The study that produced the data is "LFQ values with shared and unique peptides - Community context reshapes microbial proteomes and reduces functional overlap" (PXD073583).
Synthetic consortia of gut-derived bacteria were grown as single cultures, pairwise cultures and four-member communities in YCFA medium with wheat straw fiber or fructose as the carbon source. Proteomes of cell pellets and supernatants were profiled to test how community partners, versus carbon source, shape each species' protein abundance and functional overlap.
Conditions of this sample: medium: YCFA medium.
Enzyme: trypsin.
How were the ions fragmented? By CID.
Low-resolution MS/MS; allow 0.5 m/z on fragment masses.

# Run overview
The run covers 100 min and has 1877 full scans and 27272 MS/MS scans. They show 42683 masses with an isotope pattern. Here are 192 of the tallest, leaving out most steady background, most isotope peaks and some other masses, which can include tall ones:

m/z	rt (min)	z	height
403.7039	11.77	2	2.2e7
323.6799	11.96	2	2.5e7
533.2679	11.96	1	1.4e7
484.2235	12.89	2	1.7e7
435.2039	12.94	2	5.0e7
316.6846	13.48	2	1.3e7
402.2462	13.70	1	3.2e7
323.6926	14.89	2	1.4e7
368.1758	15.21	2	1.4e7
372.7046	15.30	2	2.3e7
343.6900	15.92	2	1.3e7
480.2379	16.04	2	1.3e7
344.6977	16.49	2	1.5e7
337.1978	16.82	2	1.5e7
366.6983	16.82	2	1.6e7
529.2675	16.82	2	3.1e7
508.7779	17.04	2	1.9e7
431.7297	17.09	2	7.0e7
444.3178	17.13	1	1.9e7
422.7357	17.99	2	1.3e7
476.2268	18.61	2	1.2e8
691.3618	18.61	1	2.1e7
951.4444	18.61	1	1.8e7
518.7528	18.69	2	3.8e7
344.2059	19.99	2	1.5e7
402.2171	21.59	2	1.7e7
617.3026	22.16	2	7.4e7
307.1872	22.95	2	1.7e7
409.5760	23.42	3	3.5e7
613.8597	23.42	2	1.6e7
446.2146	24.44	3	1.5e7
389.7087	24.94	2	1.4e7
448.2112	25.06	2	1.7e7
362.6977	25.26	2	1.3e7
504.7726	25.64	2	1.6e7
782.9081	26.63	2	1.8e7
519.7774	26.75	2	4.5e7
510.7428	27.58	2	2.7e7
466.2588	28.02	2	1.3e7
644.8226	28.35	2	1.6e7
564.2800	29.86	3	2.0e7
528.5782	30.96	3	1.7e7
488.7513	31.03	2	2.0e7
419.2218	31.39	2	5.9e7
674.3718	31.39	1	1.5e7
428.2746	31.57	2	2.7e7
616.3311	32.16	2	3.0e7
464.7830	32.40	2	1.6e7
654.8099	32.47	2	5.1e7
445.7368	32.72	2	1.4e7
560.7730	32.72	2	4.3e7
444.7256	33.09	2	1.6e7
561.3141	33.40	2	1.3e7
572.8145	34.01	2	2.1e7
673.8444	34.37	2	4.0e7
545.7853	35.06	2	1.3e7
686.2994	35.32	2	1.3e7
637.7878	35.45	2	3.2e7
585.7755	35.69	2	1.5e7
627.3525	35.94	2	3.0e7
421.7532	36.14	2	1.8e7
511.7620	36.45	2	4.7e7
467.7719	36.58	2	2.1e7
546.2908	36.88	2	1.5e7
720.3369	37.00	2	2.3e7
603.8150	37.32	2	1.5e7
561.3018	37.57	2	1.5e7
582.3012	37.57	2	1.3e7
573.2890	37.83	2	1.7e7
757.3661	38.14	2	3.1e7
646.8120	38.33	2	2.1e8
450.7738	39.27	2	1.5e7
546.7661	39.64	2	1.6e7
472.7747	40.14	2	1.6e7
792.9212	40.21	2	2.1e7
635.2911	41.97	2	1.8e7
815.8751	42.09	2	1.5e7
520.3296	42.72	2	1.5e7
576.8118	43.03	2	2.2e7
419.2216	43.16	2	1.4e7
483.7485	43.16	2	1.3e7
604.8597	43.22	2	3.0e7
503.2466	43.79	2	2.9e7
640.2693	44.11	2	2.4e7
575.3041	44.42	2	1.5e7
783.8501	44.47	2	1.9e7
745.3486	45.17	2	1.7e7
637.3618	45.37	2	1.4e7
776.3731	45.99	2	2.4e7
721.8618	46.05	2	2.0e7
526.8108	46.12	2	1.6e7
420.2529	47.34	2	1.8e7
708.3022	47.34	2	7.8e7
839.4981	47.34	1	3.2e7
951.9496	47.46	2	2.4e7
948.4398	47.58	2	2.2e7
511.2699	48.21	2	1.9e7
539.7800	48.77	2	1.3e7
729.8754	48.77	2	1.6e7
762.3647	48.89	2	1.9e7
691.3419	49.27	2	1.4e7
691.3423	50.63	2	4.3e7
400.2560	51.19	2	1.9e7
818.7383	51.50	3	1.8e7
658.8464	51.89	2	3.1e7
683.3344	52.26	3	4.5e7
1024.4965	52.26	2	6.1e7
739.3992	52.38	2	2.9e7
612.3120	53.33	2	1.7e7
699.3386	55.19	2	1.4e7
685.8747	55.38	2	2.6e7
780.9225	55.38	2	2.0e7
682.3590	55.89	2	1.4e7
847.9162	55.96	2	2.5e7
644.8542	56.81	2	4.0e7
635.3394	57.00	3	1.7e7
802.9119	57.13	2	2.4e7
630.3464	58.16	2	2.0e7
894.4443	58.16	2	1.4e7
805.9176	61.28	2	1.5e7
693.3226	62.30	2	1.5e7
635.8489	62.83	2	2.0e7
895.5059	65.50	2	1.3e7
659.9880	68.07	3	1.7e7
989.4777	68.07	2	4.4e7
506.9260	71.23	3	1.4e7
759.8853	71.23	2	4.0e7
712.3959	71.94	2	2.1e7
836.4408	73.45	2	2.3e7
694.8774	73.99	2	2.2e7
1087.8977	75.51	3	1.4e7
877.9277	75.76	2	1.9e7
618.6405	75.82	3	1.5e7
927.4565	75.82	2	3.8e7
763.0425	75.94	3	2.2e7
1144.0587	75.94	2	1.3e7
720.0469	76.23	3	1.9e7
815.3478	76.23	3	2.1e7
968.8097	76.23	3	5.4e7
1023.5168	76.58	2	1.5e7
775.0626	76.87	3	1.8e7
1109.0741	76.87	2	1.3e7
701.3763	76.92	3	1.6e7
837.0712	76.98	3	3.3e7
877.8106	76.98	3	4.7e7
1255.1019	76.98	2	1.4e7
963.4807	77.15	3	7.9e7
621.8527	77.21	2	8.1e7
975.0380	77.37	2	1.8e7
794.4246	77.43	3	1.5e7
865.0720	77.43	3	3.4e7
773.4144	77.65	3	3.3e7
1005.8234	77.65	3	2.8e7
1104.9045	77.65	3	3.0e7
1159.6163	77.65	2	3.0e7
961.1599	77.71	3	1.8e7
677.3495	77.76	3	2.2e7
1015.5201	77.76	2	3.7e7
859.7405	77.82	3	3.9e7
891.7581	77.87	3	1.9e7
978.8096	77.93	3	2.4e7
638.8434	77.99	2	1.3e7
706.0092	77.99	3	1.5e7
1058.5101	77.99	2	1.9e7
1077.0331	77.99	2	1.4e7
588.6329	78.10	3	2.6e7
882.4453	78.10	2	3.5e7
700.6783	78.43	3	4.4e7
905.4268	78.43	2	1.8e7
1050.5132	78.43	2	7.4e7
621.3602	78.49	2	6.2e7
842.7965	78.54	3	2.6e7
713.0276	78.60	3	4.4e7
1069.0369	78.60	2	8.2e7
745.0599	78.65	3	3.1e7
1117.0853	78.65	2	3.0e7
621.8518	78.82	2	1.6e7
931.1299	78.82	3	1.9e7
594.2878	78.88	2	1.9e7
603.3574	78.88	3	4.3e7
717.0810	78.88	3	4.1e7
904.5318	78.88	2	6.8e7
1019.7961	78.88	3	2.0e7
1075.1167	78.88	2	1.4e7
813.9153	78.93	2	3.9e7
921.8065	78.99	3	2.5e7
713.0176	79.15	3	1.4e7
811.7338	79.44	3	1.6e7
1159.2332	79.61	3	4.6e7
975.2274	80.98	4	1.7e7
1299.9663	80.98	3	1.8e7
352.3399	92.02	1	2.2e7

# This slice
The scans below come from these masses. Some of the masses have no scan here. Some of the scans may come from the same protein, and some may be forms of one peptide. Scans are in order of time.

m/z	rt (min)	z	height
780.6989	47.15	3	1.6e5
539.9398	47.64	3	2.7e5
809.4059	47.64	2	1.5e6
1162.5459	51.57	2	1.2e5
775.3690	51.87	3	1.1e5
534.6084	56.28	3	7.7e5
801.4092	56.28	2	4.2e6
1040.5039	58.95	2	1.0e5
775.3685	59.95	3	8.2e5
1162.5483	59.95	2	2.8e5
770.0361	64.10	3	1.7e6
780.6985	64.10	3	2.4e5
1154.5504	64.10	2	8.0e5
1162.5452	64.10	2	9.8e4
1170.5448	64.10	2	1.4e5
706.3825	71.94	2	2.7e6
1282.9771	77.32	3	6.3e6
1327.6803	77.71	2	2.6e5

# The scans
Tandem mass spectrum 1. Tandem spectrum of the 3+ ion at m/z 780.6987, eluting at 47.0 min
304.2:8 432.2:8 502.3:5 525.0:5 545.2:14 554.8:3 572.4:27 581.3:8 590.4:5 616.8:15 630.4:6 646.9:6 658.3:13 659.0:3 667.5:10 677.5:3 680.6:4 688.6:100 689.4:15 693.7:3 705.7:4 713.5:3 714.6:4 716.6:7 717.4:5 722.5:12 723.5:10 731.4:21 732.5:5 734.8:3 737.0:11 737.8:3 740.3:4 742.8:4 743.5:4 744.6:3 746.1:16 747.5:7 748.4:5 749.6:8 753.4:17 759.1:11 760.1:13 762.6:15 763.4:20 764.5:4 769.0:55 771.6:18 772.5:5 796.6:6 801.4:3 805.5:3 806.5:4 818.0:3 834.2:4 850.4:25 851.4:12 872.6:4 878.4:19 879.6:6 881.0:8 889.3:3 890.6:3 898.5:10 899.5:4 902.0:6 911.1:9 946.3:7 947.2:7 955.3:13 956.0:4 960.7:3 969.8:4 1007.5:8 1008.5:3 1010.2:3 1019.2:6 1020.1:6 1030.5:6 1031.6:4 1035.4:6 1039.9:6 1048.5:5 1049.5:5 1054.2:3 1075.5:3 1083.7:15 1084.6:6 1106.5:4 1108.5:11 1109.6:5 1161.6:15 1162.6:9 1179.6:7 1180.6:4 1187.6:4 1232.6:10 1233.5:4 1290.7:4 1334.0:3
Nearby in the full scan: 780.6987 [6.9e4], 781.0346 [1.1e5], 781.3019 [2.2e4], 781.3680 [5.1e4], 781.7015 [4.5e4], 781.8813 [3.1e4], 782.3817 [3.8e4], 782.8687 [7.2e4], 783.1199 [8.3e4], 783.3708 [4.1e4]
Leading candidate: M(ox)PSAVGYQPTLATEM(ox)GELQER 99%
Fragment matches: 432.2 y3+, 545.2 y4+, 731.4 y6+, 878.4 y7+, 1007.5 y8+, 1108.5 y9+, 1179.6 y10+, 590.4 y10++, 646.9 y11++, 746.1 y13++, 502.3 b5+, 850.4 b8+, 1161.6 b11+, 1232.6 b12+, 616.8 b12++, 667.5 b13++, 898.5 b17++, 955.3 b18++, 1083.7 b20++, 688.6 y12-H2O++, 737.0 y13-H2O++, 911.1 y16-H2O++, 1030.5 b10-H2O+, 572.4 b11-H2O++, 658.3 b13-H2O++, 732.5 y6+ M+1, 851.4 b8+ M+1, 879.6 y7+ M+1, 1008.5 y8+ M+1, 1031.6 b10-H2O+ M+1, 1109.6 y9+ M+1, 1162.6 b11+ M+1, 1180.6 y10+ M+1, 1233.5 b12+ M+1

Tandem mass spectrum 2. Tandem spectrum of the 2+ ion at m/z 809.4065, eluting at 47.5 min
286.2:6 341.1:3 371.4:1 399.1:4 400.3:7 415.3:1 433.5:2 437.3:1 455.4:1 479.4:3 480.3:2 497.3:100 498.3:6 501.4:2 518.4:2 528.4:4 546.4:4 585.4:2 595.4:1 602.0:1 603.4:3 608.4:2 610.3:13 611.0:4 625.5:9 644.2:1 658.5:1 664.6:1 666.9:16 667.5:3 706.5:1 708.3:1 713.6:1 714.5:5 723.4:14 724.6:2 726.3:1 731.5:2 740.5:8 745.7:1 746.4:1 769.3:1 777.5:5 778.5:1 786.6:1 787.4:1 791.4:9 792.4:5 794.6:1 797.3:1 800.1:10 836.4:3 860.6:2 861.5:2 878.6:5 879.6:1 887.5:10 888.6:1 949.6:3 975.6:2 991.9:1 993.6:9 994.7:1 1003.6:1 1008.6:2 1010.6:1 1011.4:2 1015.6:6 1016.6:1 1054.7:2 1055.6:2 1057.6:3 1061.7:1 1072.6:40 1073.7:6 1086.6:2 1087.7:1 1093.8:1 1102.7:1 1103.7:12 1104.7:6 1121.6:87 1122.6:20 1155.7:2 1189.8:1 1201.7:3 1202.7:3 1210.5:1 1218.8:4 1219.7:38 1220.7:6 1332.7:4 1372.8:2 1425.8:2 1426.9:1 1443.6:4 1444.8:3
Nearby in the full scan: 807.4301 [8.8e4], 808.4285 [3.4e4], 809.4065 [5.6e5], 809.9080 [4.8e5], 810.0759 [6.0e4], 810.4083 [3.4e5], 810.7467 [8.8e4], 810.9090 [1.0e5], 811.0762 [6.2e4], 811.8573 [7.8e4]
Leading candidate: TALIFGQM(ox)DQPPGAR 99%
Fragment matches: 400.3 y4+, 497.3 y5+, 625.5 y6+, 740.5 y7+, 887.5 y8+, 1015.6 y9+, 1072.6 y10+, 1219.7 y11+, 610.3 y11++, 1332.7 y12+, 666.9 y12++, 546.4 b5+, 603.4 b6+, 878.6 b8+, 993.6 b9+, 1121.6 b10+, 1218.8 b11+, 1372.8 b13+, 1443.6 b14+, 479.4 y5-H2O+, 608.4 y6-NH3+, 1055.6 y10-NH3+, 528.4 b5-H2O+, 714.5 b7-NH3+, 975.6 b9-H2O+, 1103.7 b10-H2O+, 518.4 a5+, 723.4 y7-NH3+ or y13++, 498.3 y5+ M+1, 879.6 b8+ M+1, 888.6 y8+ M+1, 994.7 b9+ M+1, 1016.6 y9+ M+1, 1073.7 y10+ M+1, 1122.6 b10+ M+1, 1220.7 y11+ M+1, 1444.8 b14+ M+1

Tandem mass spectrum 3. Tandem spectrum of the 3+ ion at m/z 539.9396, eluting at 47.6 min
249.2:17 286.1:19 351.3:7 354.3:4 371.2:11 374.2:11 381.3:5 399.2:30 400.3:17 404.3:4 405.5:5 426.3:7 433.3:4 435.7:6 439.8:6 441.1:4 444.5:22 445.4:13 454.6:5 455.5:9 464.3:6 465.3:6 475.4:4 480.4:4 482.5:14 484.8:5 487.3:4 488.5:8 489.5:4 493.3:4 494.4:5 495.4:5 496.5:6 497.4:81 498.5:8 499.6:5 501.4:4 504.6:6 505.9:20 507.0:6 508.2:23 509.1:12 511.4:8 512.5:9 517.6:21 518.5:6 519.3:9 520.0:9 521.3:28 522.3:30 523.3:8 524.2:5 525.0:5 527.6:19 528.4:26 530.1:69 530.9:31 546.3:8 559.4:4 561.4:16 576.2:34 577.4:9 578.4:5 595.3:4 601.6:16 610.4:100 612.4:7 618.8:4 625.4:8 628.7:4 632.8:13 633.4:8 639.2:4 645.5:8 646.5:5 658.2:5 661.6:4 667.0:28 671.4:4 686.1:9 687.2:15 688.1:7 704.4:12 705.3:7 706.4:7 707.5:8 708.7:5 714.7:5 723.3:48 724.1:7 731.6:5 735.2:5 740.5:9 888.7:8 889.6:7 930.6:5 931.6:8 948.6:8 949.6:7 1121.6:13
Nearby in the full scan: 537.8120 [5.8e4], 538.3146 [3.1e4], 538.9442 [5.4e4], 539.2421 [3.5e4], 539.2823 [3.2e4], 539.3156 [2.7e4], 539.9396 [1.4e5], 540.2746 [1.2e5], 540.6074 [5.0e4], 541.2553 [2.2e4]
Same neutral mass as scan 2, at another charge and at about the same time. Shared peaks include scan 2's b5+, b10+, y6+, y7+ and y12++.
Leading candidate: TALIFGQM(ox)DQPPGAR 99%
Fragment matches: 249.2 y5++, 625.4 y6+, 740.5 y7+, 444.5 y8++, 508.2 y9++, 667.0 y12++, 723.3 y13++, 399.2 b4+, 546.3 b5+, 1121.6 b10+, 561.4 b10++, 687.2 b13++, 381.3 b4-H2O+, 286.1 b3+ or y3-NH3+, 371.2 y7++ or a4+, 497.4 y5+ or b9++, 528.4 b5-H2O+ or y10-NH3++

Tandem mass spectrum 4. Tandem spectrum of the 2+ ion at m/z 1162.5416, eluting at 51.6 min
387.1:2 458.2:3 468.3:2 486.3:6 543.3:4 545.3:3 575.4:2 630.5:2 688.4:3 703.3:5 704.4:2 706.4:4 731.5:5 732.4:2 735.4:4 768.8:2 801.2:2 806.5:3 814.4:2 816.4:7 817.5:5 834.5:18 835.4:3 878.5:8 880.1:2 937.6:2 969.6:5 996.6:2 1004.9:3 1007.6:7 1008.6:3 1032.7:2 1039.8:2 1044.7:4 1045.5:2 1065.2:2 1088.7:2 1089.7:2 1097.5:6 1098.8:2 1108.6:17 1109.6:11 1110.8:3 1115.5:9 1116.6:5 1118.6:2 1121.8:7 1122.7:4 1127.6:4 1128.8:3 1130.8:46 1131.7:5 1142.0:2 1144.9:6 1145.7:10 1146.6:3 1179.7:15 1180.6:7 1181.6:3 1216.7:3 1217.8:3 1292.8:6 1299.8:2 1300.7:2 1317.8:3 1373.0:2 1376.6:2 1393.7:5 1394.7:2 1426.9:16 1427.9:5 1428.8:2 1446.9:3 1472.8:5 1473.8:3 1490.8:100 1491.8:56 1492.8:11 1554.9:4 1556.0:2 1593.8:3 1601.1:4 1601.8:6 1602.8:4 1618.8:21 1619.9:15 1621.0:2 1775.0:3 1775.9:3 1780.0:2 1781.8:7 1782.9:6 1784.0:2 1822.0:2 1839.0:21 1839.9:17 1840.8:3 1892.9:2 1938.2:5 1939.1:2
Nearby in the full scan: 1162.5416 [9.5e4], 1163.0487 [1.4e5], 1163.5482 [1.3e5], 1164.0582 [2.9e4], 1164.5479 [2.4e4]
Compared with scan 1, the neutral mass is about 16.01 Da lighter. Recurring here: that scan's y4+, y6+, y7+, y8+, y9+ and y10+. Shifted by that mass: that scan's b5+ to 486.3, b8+ to 834.5, b11+ to 1145.7, b12+ to 1216.7.
Leading candidate: MPSAVGYQPTLATEM(ox)GELQER 90%
Fragment matches: 545.3 y4+, 731.5 y6+, 878.5 y7+, 1007.6 y8+, 1108.6 y9+, 1179.7 y10+, 1292.8 y11+, 1393.7 y12+, 1490.8 y13+, 1618.8 y14+, 1839.0 y16+, 969.6 y17++, 387.1 b4+, 486.3 b5+, 543.3 b6+, 706.4 b7+, 834.5 b8+, 1145.7 b11+, 1216.7 b12+, 1317.8 b13+, 1593.8 b15+, 1780.0 b17+, 1892.9 b18+, 1472.8 y13-H2O+, 1601.8 y14-NH3+, 1822.0 y16-NH3+, 468.3 b5-H2O+, 688.4 b7-H2O+, 816.4 b8-H2O+, 1127.6 b11-H2O+, 1299.8 b13-H2O+, 1300.7 b13-NH3+, 806.5 a8+, 732.4 y6+ M+1, 835.4 b8+ M+1, 1008.6 y8+ M+1, 1109.6 y9+ M+1, 1146.6 b11+ M+1, 1180.6 y10+ M+1, 1394.7 y12+ M+1, 1491.8 y13+ M+1, 1602.8 y14-NH3+ M+1, 1619.9 y14+ M+1, 1839.9 y16+ M+1

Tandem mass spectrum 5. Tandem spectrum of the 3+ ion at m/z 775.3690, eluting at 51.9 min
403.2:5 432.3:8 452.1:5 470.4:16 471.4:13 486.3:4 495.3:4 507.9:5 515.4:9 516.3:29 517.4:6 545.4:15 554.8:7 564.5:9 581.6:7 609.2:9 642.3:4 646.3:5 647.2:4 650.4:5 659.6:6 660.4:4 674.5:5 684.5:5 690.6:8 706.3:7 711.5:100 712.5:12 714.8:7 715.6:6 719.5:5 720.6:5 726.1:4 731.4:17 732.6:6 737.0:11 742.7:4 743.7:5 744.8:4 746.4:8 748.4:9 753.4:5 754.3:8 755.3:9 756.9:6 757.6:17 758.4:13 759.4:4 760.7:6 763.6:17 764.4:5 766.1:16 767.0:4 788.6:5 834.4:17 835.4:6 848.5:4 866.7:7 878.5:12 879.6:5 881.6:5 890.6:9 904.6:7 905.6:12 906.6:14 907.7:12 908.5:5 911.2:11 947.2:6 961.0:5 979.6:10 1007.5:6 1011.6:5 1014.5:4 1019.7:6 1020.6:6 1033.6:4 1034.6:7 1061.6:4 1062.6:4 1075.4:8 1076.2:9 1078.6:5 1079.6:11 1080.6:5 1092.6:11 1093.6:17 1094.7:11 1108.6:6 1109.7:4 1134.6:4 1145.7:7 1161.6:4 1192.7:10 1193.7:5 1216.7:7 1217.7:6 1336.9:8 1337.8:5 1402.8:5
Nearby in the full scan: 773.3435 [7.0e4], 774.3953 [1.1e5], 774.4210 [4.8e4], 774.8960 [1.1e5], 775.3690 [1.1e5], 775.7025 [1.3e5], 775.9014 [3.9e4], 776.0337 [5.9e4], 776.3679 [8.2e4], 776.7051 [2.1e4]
The same neutral mass as scan 4, at another charge and at about the same time. Recurring here: scan 4's b8+, b11+, b12+, y4+, y6+, y7+, y8+ and y9+.
Leading candidate: MPSAVGYQPTLATEM(ox)GELQER 99%
Fragment matches: 432.3 y3+, 545.4 y4+, 674.5 y5+, 731.4 y6+, 878.5 y7+, 1007.5 y8+, 1108.6 y9+, 486.3 b5+, 706.3 b7+, 834.4 b8+, 1145.7 b11+, 1216.7 b12+, 609.2 b12++, 890.6 b17++, 737.0 y13-H2O++, 911.2 y16-H2O++, 564.5 b11-H2O++, 732.6 y6+ M+1, 835.4 b8+ M+1, 879.6 y7+ M+1, 1109.7 y9+ M+1, 1217.7 b12+ M+1

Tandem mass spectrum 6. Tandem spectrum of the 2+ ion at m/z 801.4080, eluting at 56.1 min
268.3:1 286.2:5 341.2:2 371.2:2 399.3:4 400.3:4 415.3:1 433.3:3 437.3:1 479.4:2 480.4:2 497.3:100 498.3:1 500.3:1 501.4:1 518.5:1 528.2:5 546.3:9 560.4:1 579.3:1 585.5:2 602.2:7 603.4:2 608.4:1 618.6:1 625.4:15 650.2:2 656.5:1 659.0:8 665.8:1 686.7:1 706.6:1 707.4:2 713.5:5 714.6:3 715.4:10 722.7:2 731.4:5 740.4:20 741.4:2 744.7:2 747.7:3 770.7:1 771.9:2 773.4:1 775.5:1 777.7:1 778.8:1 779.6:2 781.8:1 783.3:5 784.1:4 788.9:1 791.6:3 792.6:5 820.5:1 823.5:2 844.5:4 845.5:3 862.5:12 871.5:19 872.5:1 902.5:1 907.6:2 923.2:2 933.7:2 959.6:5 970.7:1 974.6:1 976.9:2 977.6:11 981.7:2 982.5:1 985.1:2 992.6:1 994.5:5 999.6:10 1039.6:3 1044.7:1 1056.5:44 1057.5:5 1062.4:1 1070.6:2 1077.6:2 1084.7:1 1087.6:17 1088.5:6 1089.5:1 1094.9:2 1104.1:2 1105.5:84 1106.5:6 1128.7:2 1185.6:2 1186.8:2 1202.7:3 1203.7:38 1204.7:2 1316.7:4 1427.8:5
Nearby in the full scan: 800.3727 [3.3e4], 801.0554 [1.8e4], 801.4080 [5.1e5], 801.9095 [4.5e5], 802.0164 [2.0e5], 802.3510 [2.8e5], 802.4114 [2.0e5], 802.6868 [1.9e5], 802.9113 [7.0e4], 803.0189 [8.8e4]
Compared with scan 3, the neutral mass is about 16.00 Da lighter. Recurring here: that scan's b4+, b5+, y6+ and y7+. Moved by the same mass, divided by the ion's charge: that scan's b10+ to 1105.5, y12++ to 659.0, y13++ to 715.4.
Leading candidate: TALIFGQMDQPPGAR 99%
Fragment matches: 400.3 y4+, 497.3 y5+, 625.4 y6+, 740.4 y7+, 871.5 y8+, 999.6 y9+, 1056.5 y10+, 1203.7 y11+, 1316.7 y12+, 659.0 y12++, 715.4 y13++, 399.3 b4+, 546.3 b5+, 603.4 b6+, 731.4 b7+, 862.5 b8+, 977.6 b9+, 1105.5 b10+, 1202.7 b11+, 1427.8 b14+, 479.4 y5-H2O+, 585.5 b6-H2O+, 713.5 b7-H2O+, 844.5 b8-H2O+, 959.6 b9-H2O+, 1087.6 b10-H2O+, 1077.6 a10+, 792.6 p-H2O++, 498.3 y5+ M+1, 741.4 y7+ M+1, 872.5 y8+ M+1, 1057.5 y10+ M+1, 1106.5 b10+ M+1, 1204.7 y11+ M+1

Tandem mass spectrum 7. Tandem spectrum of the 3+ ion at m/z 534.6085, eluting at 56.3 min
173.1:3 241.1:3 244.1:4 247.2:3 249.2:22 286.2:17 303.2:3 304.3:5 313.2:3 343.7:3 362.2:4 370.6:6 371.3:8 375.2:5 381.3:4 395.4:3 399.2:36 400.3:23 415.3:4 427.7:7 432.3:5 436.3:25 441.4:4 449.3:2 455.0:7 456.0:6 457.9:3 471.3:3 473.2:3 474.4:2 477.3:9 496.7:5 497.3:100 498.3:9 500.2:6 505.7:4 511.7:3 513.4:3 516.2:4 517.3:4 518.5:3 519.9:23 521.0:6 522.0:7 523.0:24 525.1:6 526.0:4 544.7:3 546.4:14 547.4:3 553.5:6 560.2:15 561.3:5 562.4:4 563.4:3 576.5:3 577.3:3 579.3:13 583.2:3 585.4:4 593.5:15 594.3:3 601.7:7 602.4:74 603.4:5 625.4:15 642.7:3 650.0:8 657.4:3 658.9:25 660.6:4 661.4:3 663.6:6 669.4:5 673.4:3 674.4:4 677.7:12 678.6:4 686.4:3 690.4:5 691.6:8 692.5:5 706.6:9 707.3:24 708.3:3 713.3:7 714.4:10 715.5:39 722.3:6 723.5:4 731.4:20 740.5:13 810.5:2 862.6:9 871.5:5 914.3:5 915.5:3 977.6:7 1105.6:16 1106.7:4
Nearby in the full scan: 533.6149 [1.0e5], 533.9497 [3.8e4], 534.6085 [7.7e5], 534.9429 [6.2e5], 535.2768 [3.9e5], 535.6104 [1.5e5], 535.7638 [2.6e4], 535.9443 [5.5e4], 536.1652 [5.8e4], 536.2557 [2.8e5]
The same neutral mass as scan 6, at another charge and at about the same time. Shared peaks include scan 6's b10+, y4+, y5+, y6+, y7+, y8+, y12++ and y13++.
Leading candidate: TALIFGQMDQPPGAR 99%
Fragment matches: 303.2 y3+, 400.3 y4+, 497.3 y5+, 249.2 y5++, 625.4 y6+, 740.5 y7+, 871.5 y8+, 436.3 y8++, 602.4 y11++, 658.9 y12++, 715.5 y13++, 173.1 b2+, 286.2 b3+, 399.2 b4+, 546.4 b5+, 731.4 b7+, 862.6 b8+, 977.6 b9+, 1105.6 b10+, 519.9 y10-H2O++, 706.6 y13-H2O++, 381.3 b4-H2O+, 585.4 b6-H2O+, 714.4 b14++ or b7-NH3+, 498.3 y5+ M+1, 547.4 b5+ M+1, 1106.7 b10+ M+1

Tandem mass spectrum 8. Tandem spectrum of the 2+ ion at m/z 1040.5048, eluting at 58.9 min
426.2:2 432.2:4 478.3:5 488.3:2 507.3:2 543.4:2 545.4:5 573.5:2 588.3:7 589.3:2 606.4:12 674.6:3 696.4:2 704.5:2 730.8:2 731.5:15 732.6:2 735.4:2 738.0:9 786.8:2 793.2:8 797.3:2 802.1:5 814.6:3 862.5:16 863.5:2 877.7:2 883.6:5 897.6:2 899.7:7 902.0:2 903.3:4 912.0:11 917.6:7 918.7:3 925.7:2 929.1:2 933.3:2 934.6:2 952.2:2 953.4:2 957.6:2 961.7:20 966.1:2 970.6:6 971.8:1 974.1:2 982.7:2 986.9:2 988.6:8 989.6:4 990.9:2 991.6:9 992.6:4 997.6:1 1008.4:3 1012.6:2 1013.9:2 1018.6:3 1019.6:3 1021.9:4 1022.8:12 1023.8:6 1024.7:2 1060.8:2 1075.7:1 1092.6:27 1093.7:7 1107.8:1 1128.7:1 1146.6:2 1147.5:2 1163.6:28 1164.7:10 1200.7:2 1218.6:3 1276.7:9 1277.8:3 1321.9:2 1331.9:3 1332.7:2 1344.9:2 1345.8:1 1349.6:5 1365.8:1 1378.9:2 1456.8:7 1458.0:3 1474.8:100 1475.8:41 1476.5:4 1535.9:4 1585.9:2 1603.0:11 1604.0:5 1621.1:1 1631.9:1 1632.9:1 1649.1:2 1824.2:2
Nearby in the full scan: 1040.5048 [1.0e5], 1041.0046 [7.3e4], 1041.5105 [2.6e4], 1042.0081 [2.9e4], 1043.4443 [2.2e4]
Relative to scan 4, the neutral mass is about 244.07 Da lighter. Shared peaks include scan 4's y4+ and y6+. Moved by the same mass: that scan's b15+ to 1349.6 (b13+ here), b17+ to 1535.9 (b15+ here).
Leading candidate: SAVGYQPTLATEMGELQER 99%
Fragment matches: 432.2 y3+, 545.4 y4+, 731.5 y6+, 862.5 y7+, 991.6 y8+, 1092.6 y9+, 1163.6 y10+, 1276.7 y11+, 1474.8 y13+, 738.0 y13++, 1603.0 y14+, 802.1 y14++, 883.6 y15++, 912.0 y16++, 961.7 y17++, 478.3 b5+, 606.4 b6+, 917.6 b9+, 988.6 b10+, 1218.6 b12+, 1349.6 b13+, 1535.9 b15+, 1146.6 y10-NH3+, 1456.8 y13-H2O+, 793.2 y14-H2O++, 588.3 b6-H2O+, 899.7 b9-H2O+, 970.6 b10-H2O+, 1331.9 b13-H2O+, 732.6 y6+ M+1, 863.5 y7+ M+1, 918.7 b9+ M+1, 989.6 b10+ M+1, 992.6 y8+ M+1, 1093.7 y9+ M+1, 1147.5 y10-NH3+ M+1, 1164.7 y10+ M+1, 1277.8 y11+ M+1, 1458.0 y13-H2O+ M+1, 1475.8 y13+ M+1, 1604.0 y14+ M+1

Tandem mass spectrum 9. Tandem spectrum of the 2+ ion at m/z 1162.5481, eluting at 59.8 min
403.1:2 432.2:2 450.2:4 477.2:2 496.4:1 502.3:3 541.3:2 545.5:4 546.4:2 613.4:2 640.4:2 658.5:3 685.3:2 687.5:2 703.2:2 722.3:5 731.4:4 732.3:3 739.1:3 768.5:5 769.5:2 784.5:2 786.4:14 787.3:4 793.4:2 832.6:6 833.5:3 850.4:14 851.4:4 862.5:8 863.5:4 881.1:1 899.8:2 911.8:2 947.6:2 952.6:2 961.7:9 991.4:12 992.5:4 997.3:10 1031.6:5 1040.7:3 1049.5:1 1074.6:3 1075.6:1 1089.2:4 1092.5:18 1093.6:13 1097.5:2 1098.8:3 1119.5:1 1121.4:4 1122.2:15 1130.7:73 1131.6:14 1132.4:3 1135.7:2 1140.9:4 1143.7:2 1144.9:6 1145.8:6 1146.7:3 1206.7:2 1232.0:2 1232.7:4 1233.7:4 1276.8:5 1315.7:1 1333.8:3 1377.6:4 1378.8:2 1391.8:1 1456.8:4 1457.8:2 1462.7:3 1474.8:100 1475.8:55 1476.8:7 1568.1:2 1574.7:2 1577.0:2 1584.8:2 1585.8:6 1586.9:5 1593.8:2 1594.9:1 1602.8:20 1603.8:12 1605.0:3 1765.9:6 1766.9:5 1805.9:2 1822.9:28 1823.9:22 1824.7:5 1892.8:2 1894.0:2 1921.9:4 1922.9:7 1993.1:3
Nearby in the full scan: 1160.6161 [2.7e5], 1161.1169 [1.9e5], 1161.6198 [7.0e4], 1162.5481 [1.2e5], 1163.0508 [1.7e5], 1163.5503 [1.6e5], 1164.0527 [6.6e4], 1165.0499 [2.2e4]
The same precursor as scan 4, but 8 min later. A modification may sit on another residue here, which would move the fragments between the two sites. Recurring here: that scan's b15+, b18+ and y6+.
Leading candidate: M(ox)PSAVGYQPTLATEMGELQER 99%
Fragment matches: 432.2 y3+, 731.4 y6+, 862.5 y7+, 991.4 y8+, 1092.5 y9+, 1276.8 y11+, 1377.6 y12+, 1474.8 y13+, 1602.8 y14+, 1765.9 y15+, 1822.9 y16+, 1921.9 y17+, 961.7 y17++, 1993.1 y18+, 997.3 y18++, 1040.7 y19++, 1089.2 y20++, 403.1 b4+, 502.3 b5+, 722.3 b7+, 850.4 b8+, 947.6 b9+, 1232.7 b12+, 1333.8 b13+, 1462.7 b14+, 1593.8 b15+, 1892.8 b18+, 1074.6 y9-H2O+, 1456.8 y13-H2O+, 1584.8 y14-H2O+, 1585.8 y14-NH3+, 1805.9 y16-NH3+, 541.3 b6-H2O+, 1315.7 b13-H2O+, 851.4 b8+ M+1, 863.5 y7+ M+1, 992.5 y8+ M+1, 1075.6 y9-H2O+ M+1, 1093.6 y9+ M+1, 1233.7 b12+ M+1, 1457.8 y13-H2O+ M+1, 1475.8 y13+ M+1, 1586.9 y14-NH3+ M+1, 1594.9 b15+ M+1, 1603.8 y14+ M+1, 1766.9 y15+ M+1, 1823.9 y16+ M+1, 1894.0 b18+ M+1

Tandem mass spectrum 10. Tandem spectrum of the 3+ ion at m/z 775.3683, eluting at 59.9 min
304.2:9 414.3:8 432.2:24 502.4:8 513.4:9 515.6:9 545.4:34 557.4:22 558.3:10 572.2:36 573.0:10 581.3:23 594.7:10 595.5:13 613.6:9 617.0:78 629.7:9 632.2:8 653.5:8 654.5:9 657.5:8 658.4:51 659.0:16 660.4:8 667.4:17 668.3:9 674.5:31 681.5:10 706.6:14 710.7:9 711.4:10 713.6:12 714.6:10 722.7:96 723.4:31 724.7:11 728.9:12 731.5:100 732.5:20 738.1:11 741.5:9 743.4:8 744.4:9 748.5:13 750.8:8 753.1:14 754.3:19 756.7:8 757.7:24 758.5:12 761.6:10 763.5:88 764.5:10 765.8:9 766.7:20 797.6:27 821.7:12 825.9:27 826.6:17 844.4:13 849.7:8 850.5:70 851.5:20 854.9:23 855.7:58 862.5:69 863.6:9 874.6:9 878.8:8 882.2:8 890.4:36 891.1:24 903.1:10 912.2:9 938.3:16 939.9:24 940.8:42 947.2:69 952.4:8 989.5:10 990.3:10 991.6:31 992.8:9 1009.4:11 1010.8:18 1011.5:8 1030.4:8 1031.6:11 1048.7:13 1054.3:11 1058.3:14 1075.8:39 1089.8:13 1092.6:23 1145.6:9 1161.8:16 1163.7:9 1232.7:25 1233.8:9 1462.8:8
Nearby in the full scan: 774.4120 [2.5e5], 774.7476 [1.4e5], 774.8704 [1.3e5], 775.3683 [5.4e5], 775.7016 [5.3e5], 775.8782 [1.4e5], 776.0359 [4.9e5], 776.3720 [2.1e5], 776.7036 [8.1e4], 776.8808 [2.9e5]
The same neutral mass as scan 9, in a different charge state and at about the same time. Recurring here: scan 9's b5+, b8+, b12+, b14+, y6+, y7+, y8+ and y9+.
Leading candidate: M(ox)PSAVGYQPTLATEMGELQER 99%
Fragment matches: 545.4 y4+, 674.5 y5+, 731.5 y6+, 862.5 y7+, 991.6 y8+, 1092.6 y9+, 1163.7 y10+, 738.1 y13++, 912.2 y16++, 502.4 b5+, 850.5 b8+, 1048.7 b10+, 1232.7 b12+, 617.0 b12++, 667.4 b13++, 1462.8 b14+, 797.6 b15++, 890.4 b17++, 947.2 b18++, 1075.8 b20++, 414.3 y3-H2O+, 952.4 y17-H2O++, 658.4 b13-H2O++, 304.2 y2+ or a3+, 1031.6 y19-H2O++ or b10-NH3+, 732.5 y6+ M+1, 851.5 b8+ M+1, 863.6 y7+ M+1, 1233.8 b12+ M+1

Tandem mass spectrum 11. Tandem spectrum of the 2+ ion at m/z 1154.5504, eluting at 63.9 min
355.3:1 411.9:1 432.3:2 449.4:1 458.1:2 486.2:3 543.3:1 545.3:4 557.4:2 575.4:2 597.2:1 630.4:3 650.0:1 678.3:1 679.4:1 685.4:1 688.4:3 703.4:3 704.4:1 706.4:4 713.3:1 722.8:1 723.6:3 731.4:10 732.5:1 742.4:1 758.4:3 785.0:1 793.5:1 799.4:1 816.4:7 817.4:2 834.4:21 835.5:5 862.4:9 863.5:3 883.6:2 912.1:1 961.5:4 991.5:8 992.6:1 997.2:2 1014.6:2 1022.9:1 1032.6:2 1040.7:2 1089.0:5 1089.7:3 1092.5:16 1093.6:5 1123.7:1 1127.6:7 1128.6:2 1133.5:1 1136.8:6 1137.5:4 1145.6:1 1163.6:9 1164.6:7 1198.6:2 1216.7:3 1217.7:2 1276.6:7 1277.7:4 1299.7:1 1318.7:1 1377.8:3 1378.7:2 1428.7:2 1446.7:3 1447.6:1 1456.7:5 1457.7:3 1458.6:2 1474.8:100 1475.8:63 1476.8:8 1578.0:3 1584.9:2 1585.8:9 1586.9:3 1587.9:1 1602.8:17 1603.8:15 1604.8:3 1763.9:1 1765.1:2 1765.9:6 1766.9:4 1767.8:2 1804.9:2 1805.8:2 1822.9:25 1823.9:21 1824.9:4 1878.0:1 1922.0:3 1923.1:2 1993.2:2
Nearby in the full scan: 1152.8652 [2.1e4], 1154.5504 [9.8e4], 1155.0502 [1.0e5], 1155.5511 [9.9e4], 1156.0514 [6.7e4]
Relative to scan 4, the neutral mass is about 15.98 Da lighter. Recurring here: that scan's b5+, b7+, b8+, b12+, y4+ and y6+. Shifted by that mass: scan 4's y7+ to 862.4, y8+ to 991.5, y9+ to 1092.5, y10+ to 1163.6, y11+ to 1276.6.
Leading candidate: MPSAVGYQPTLATEMGELQER 99%
Fragment matches: 432.3 y3+, 545.3 y4+, 731.4 y6+, 862.4 y7+, 991.5 y8+, 1092.5 y9+, 1163.6 y10+, 1276.6 y11+, 1377.8 y12+, 1474.8 y13+, 1602.8 y14+, 1765.9 y15+, 1822.9 y16+, 1922.0 y17+, 961.5 y17++, 997.2 y18++, 1089.0 y20++, 486.2 b5+, 706.4 b7+, 834.4 b8+, 1216.7 b12+, 1446.7 b14+, 1456.7 y13-H2O+, 1584.9 y14-H2O+, 1585.8 y14-NH3+, 1805.8 y16-NH3+, 688.4 b7-H2O+, 816.4 b8-H2O+, 1014.6 b10-H2O+, 1127.6 b11-H2O+, 1198.6 b12-H2O+, 732.5 y6+ M+1, 835.5 b8+ M+1, 863.5 y7+ M+1, 992.6 y8+ M+1, 1093.6 y9+ M+1, 1164.6 y10+ M+1, 1217.7 b12+ M+1, 1277.7 y11+ M+1, 1378.7 y12+ M+1, 1447.6 b14+ M+1, 1475.8 y13+ M+1, 1586.9 y14-NH3+ M+1, 1603.8 y14+ M+1, 1766.9 y15+ M+1, 1823.9 y16+ M+1, 1923.1 y17+ M+1

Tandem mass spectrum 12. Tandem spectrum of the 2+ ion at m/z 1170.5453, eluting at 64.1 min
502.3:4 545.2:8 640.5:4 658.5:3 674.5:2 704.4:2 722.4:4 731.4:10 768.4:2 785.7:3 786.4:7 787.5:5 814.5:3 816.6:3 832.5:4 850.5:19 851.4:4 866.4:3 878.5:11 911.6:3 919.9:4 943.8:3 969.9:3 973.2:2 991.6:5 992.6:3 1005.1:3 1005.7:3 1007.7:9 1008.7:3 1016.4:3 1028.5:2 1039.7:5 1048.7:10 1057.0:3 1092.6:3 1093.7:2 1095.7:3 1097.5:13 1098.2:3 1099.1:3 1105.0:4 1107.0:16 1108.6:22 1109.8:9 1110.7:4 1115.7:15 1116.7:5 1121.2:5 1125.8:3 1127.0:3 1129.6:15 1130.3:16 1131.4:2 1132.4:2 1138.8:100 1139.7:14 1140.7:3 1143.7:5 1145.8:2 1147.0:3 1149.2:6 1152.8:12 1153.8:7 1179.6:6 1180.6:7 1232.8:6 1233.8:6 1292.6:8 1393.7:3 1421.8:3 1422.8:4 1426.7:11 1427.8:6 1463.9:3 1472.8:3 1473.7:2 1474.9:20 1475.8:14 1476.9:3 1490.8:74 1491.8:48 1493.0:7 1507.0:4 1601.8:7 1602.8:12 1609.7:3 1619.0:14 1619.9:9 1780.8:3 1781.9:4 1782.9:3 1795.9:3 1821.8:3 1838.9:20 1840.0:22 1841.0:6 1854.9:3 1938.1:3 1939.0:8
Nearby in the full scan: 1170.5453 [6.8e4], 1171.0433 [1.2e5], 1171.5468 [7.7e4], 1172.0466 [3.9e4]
The same neutral mass as scan 1, at another charge, but 17 min later. Recurring here: scan 1's b5+, b8+, b12+, y6+, y7+, y8+, y9+ and y10+.
Leading candidate: M(ox)PSAVGYQPTLATEM(ox)GELQER 99%
Fragment matches: 674.5 y5+, 731.4 y6+, 878.5 y7+, 1007.7 y8+, 1108.6 y9+, 1179.6 y10+, 1292.6 y11+, 1393.7 y12+, 1490.8 y13+, 1619.0 y14+, 1781.9 y15+, 1838.9 y16+, 1938.1 y17+, 1005.1 y18++, 502.3 b5+, 722.4 b7+, 850.5 b8+, 1232.8 b12+, 1795.9 b17+, 1472.8 y13-H2O+, 1601.8 y14-NH3+, 704.4 b7-H2O+, 832.5 b8-H2O+, 1143.7 b11-H2O+, 1048.7 y19++ or b10+, 851.4 b8+ M+1, 1008.7 y8+ M+1, 1109.8 y9+ M+1, 1233.8 b12+ M+1, 1491.8 y13+ M+1, 1619.9 y14+ M+1, 1782.9 y15+ M+1, 1840.0 y16+ M+1

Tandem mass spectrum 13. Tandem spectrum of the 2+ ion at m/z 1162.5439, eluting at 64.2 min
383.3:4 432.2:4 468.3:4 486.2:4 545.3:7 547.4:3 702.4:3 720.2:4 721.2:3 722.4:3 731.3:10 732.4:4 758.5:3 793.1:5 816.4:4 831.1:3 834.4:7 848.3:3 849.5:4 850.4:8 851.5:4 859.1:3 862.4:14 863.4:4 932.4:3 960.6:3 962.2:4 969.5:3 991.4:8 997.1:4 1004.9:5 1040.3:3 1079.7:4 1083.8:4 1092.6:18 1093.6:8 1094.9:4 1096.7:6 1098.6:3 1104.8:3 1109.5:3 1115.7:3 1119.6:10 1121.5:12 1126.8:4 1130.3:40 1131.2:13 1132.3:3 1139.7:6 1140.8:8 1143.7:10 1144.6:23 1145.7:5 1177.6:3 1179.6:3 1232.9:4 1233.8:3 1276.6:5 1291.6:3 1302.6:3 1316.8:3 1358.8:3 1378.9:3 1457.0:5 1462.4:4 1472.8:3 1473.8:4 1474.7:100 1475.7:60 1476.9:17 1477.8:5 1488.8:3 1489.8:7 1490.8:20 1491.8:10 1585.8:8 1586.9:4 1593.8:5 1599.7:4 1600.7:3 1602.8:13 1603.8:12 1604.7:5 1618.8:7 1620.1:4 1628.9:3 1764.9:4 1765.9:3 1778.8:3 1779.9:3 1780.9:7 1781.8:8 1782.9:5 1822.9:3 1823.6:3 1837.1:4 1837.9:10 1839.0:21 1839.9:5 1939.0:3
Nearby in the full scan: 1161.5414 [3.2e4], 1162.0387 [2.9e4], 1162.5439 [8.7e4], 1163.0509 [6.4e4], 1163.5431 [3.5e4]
The same precursor as scan 4, but 13 min later. A modification may sit on another residue here, which would move the fragments between the two sites. Recurring here: scan 4's b15+, y4+ and y6+.
Leading candidate: M(ox)PSAVGYQPTLATEMGELQER 80%; MPSAVGYQP(ox)TLATEMGELQER 20%
Fragment matches (first sequence): 432.2 y3+, 545.3 y4+, 731.3 y6+, 862.4 y7+, 991.4 y8+, 1092.6 y9+, 1276.6 y11+, 1474.7 y13+, 1602.8 y14+, 1822.9 y16+, 997.1 y18++, 722.4 b7+, 850.4 b8+, 1593.8 b15+, 1585.8 y14-NH3+, 1144.6 b11-NH3+, 732.4 y6+ M+1, 851.5 b8+ M+1, 863.4 y7+ M+1, 1093.6 y9+ M+1, 1145.7 b11-NH3+ M+1, 1475.7 y13+ M+1, 1586.9 y14-NH3+ M+1, 1603.8 y14+ M+1

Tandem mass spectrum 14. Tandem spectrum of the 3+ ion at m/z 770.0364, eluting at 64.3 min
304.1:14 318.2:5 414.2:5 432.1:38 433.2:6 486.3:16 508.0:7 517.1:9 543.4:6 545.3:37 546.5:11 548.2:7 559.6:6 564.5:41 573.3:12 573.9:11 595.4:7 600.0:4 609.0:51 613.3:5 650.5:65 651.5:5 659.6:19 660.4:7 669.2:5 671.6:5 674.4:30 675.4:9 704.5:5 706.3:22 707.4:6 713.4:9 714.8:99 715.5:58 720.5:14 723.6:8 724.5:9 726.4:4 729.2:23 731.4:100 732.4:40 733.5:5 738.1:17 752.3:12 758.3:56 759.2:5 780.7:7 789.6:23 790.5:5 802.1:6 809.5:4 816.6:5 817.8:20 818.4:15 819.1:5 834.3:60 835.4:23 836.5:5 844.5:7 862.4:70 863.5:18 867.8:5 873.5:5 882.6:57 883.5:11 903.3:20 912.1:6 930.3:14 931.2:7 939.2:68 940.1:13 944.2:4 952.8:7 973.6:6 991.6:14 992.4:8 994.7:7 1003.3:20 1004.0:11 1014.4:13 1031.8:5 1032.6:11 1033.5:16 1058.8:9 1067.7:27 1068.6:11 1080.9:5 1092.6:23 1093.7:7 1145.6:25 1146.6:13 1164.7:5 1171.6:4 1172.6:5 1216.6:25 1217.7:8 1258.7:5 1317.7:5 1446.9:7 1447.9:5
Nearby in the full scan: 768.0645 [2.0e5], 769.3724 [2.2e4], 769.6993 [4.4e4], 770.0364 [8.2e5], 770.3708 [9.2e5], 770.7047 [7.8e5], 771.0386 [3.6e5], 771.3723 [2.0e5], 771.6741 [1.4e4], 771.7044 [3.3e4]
The same neutral mass as scan 11, at another charge and at about the same time. Shared peaks include scan 11's b12+, b14+, y3+, y4+, y6+, y7+, y8+ and y9+.
Leading candidate: MPSAVGYQPTLATEMGELQER 99%
Fragment matches: 304.1 y2+, 432.1 y3+, 545.3 y4+, 674.4 y5+, 731.4 y6+, 862.4 y7+, 991.6 y8+, 1092.6 y9+, 738.1 y13++, 802.1 y14++, 912.1 y16++, 486.3 b5+, 706.3 b7+, 834.3 b8+, 1032.6 b10+, 517.1 b10++, 1145.6 b11+, 1216.6 b12+, 609.0 b12++, 1317.7 b13+, 659.6 b13++, 1446.9 b14+, 789.6 b15++, 817.8 b16++, 882.6 b17++, 939.2 b18++, 1003.3 b19++, 1067.7 b20++, 414.2 y3-H2O+, 713.4 y6-H2O+, 844.5 y7-H2O+, 1014.4 b10-H2O+, 564.5 b11-H2O++, 650.5 b13-H2O++, 714.8 b14-H2O++, 873.5 b17-H2O++, 573.3 b11++ or y10-H2O++, 433.2 y3+ M+1, 546.5 y4+ M+1, 675.4 y5+ M+1, 707.4 b7+ M+1, 732.4 y6+ M+1, 835.4 b8+ M+1, 863.5 y7+ M+1, 992.4 y8+ M+1, 1093.7 y9+ M+1, 1146.6 b11+ M+1, 1217.7 b12+ M+1, 1447.9 b14+ M+1

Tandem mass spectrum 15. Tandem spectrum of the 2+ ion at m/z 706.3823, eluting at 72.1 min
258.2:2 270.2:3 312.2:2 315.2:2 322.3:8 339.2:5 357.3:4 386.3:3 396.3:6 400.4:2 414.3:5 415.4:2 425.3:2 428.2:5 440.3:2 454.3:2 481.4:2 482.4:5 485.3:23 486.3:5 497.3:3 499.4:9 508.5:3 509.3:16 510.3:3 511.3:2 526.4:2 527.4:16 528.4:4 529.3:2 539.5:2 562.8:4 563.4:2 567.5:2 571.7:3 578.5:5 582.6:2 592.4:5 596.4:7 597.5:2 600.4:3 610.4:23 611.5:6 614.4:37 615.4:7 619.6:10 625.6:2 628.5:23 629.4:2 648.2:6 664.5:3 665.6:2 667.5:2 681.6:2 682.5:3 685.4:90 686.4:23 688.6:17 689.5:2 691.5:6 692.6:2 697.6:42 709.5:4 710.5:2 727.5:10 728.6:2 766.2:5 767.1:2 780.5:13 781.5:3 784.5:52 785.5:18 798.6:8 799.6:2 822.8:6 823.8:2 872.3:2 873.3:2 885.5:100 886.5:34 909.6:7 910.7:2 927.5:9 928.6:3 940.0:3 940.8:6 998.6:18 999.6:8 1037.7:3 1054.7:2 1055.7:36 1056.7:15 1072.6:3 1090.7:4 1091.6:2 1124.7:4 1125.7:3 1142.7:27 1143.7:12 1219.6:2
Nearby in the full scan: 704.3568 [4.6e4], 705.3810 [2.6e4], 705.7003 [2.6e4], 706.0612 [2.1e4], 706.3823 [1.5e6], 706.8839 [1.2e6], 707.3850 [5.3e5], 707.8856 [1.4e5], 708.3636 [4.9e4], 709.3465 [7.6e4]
Leading candidate: VGLSGLTVAEYFR 99%
Fragment matches: 322.3 y2+, 485.3 y3+, 614.4 y4+, 685.4 y5+, 784.5 y6+, 885.5 y7+, 998.6 y8+, 1055.7 y9+, 1142.7 y10+, 270.2 b3+, 357.3 b4+, 414.3 b5+, 527.4 b6+, 727.5 b8+, 798.6 b9+, 927.5 b10+, 1090.7 b11+, 596.4 y4-H2O+, 667.5 y5-H2O+, 1037.7 y9-H2O+, 1124.7 y10-H2O+, 619.6 y11-H2O++, 339.2 b4-H2O+, 396.3 b5-H2O+, 509.3 b6-H2O+, 610.4 b7-H2O+, 709.5 b8-H2O+, 780.5 b9-H2O+, 909.6 b10-H2O+, 1072.6 b11-H2O+, 1219.6 b12-H2O+, 386.3 a5+, 499.4 a6+, 600.4 a7+, 628.5 y11++ or b7+, 697.6 p-H2O++, 415.4 b5+ M+1, 486.3 y3+ M+1, 510.3 b6-H2O+ M+1, 597.5 y4-H2O+ M+1, 611.5 b7-H2O+ M+1, 615.4 y4+ M+1, 686.4 y5+ M+1, 710.5 b8-H2O+ M+1, 728.6 b8+ M+1, 781.5 b9-H2O+ M+1, 785.5 y6+ M+1, 799.6 b9+ M+1, 886.5 y7+ M+1, 910.7 b10-H2O+ M+1, 928.6 b10+ M+1, 999.6 y8+ M+1, 1056.7 y9+ M+1, 1091.6 b11+ M+1, 1143.7 y10+ M+1

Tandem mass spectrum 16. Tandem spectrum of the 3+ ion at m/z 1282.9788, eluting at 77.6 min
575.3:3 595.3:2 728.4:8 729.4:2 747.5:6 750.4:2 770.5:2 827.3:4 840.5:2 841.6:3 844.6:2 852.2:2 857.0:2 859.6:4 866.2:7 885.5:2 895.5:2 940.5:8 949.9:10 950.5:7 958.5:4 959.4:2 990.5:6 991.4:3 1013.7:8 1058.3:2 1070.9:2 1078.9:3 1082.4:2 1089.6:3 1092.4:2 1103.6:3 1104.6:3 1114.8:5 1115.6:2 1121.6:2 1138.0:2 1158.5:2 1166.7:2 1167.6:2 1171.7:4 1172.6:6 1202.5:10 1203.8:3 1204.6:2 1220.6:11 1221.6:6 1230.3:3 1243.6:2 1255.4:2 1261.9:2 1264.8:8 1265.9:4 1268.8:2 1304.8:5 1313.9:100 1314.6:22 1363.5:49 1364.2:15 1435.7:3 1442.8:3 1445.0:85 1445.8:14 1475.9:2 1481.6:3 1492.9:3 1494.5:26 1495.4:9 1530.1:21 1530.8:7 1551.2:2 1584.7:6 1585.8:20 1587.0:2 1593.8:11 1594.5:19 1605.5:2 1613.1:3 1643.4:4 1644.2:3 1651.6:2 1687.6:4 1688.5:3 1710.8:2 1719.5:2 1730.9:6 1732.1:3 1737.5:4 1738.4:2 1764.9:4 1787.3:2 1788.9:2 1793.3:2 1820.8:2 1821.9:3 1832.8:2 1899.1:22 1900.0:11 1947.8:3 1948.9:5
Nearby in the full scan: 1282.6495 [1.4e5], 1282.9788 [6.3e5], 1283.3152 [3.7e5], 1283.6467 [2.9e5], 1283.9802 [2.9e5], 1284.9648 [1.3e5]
Leading candidate: DGSITSVQAVYVPADDLTDPAPATTFTHLDATTVLSR isolated at M+1 99%
Fragment matches: 575.3 y5+, 747.5 y7+, 1730.9 y16+, 1899.1 y18+, 949.9 y18++, 1114.8 y21++, 1313.9 y25++, 1363.5 y26++, 1445.0 y27++, 1494.5 y28++, 1530.1 y29++, 1593.8 y30++, 1643.4 y31++, 1737.5 y33++, 859.6 b9+, 1121.6 b11+, 1220.6 b12+, 1947.8 b19+, 1492.9 b29++, 1585.8 b31++, 940.5 b10-H2O+, 1103.6 b11-H2O+, 1202.5 b12-H2O+, 1221.6 b12+ M+1, 1900.0 y18+ M+1

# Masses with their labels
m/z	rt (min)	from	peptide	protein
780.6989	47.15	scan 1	M(ox)PSAVGYQPTLATEM(ox)GELQER	atpD
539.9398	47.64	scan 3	TALIFGQM(ox)DQPPGAR	atpD
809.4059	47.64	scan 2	TALIFGQM(ox)DQPPGAR	atpD
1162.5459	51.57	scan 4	MPSAVGYQPTLATEM(ox)GELQER	atpD
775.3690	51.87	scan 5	MPSAVGYQPTLATEM(ox)GELQER	atpD
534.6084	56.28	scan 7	TALIFGQMDQPPGAR	atpD
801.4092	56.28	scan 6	TALIFGQMDQPPGAR	atpD
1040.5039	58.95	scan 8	SAVGYQPTLATEMGELQER	atpD
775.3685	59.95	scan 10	M(ox)PSAVGYQPTLATEMGELQER	atpD
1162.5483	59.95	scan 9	M(ox)PSAVGYQPTLATEMGELQER	atpD
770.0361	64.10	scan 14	MPSAVGYQPTLATEMGELQER	atpD
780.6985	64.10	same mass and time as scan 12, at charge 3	M(ox)PSAVGYQPTLATEM(ox)GELQER	atpD
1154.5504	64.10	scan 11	MPSAVGYQPTLATEMGELQER	atpD
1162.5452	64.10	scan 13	M(ox)PSAVGYQPTLATEMGELQER (site uncertain)	atpD
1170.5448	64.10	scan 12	M(ox)PSAVGYQPTLATEM(ox)GELQER	atpD
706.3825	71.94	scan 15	VGLSGLTVAEYFR	atpD
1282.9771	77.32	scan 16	DGSITSVQAVYVPADDLTDPAPATTFTHLDATTVLSR isolated at M+1	atpD
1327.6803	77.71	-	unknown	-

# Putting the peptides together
- Scans 1, 2, 3, 4, 5, 6, 7, 8, 9, 10, 11, 12, 13, 14, 15 and 16: 5 peptides of ATP synthase subunit beta (atpD, A0A1M6BYC6, Butyrivibrio fibrisolvens). These scans cover residues 206-220, 223-235, 266-286 and 292-328 of its 464 residues.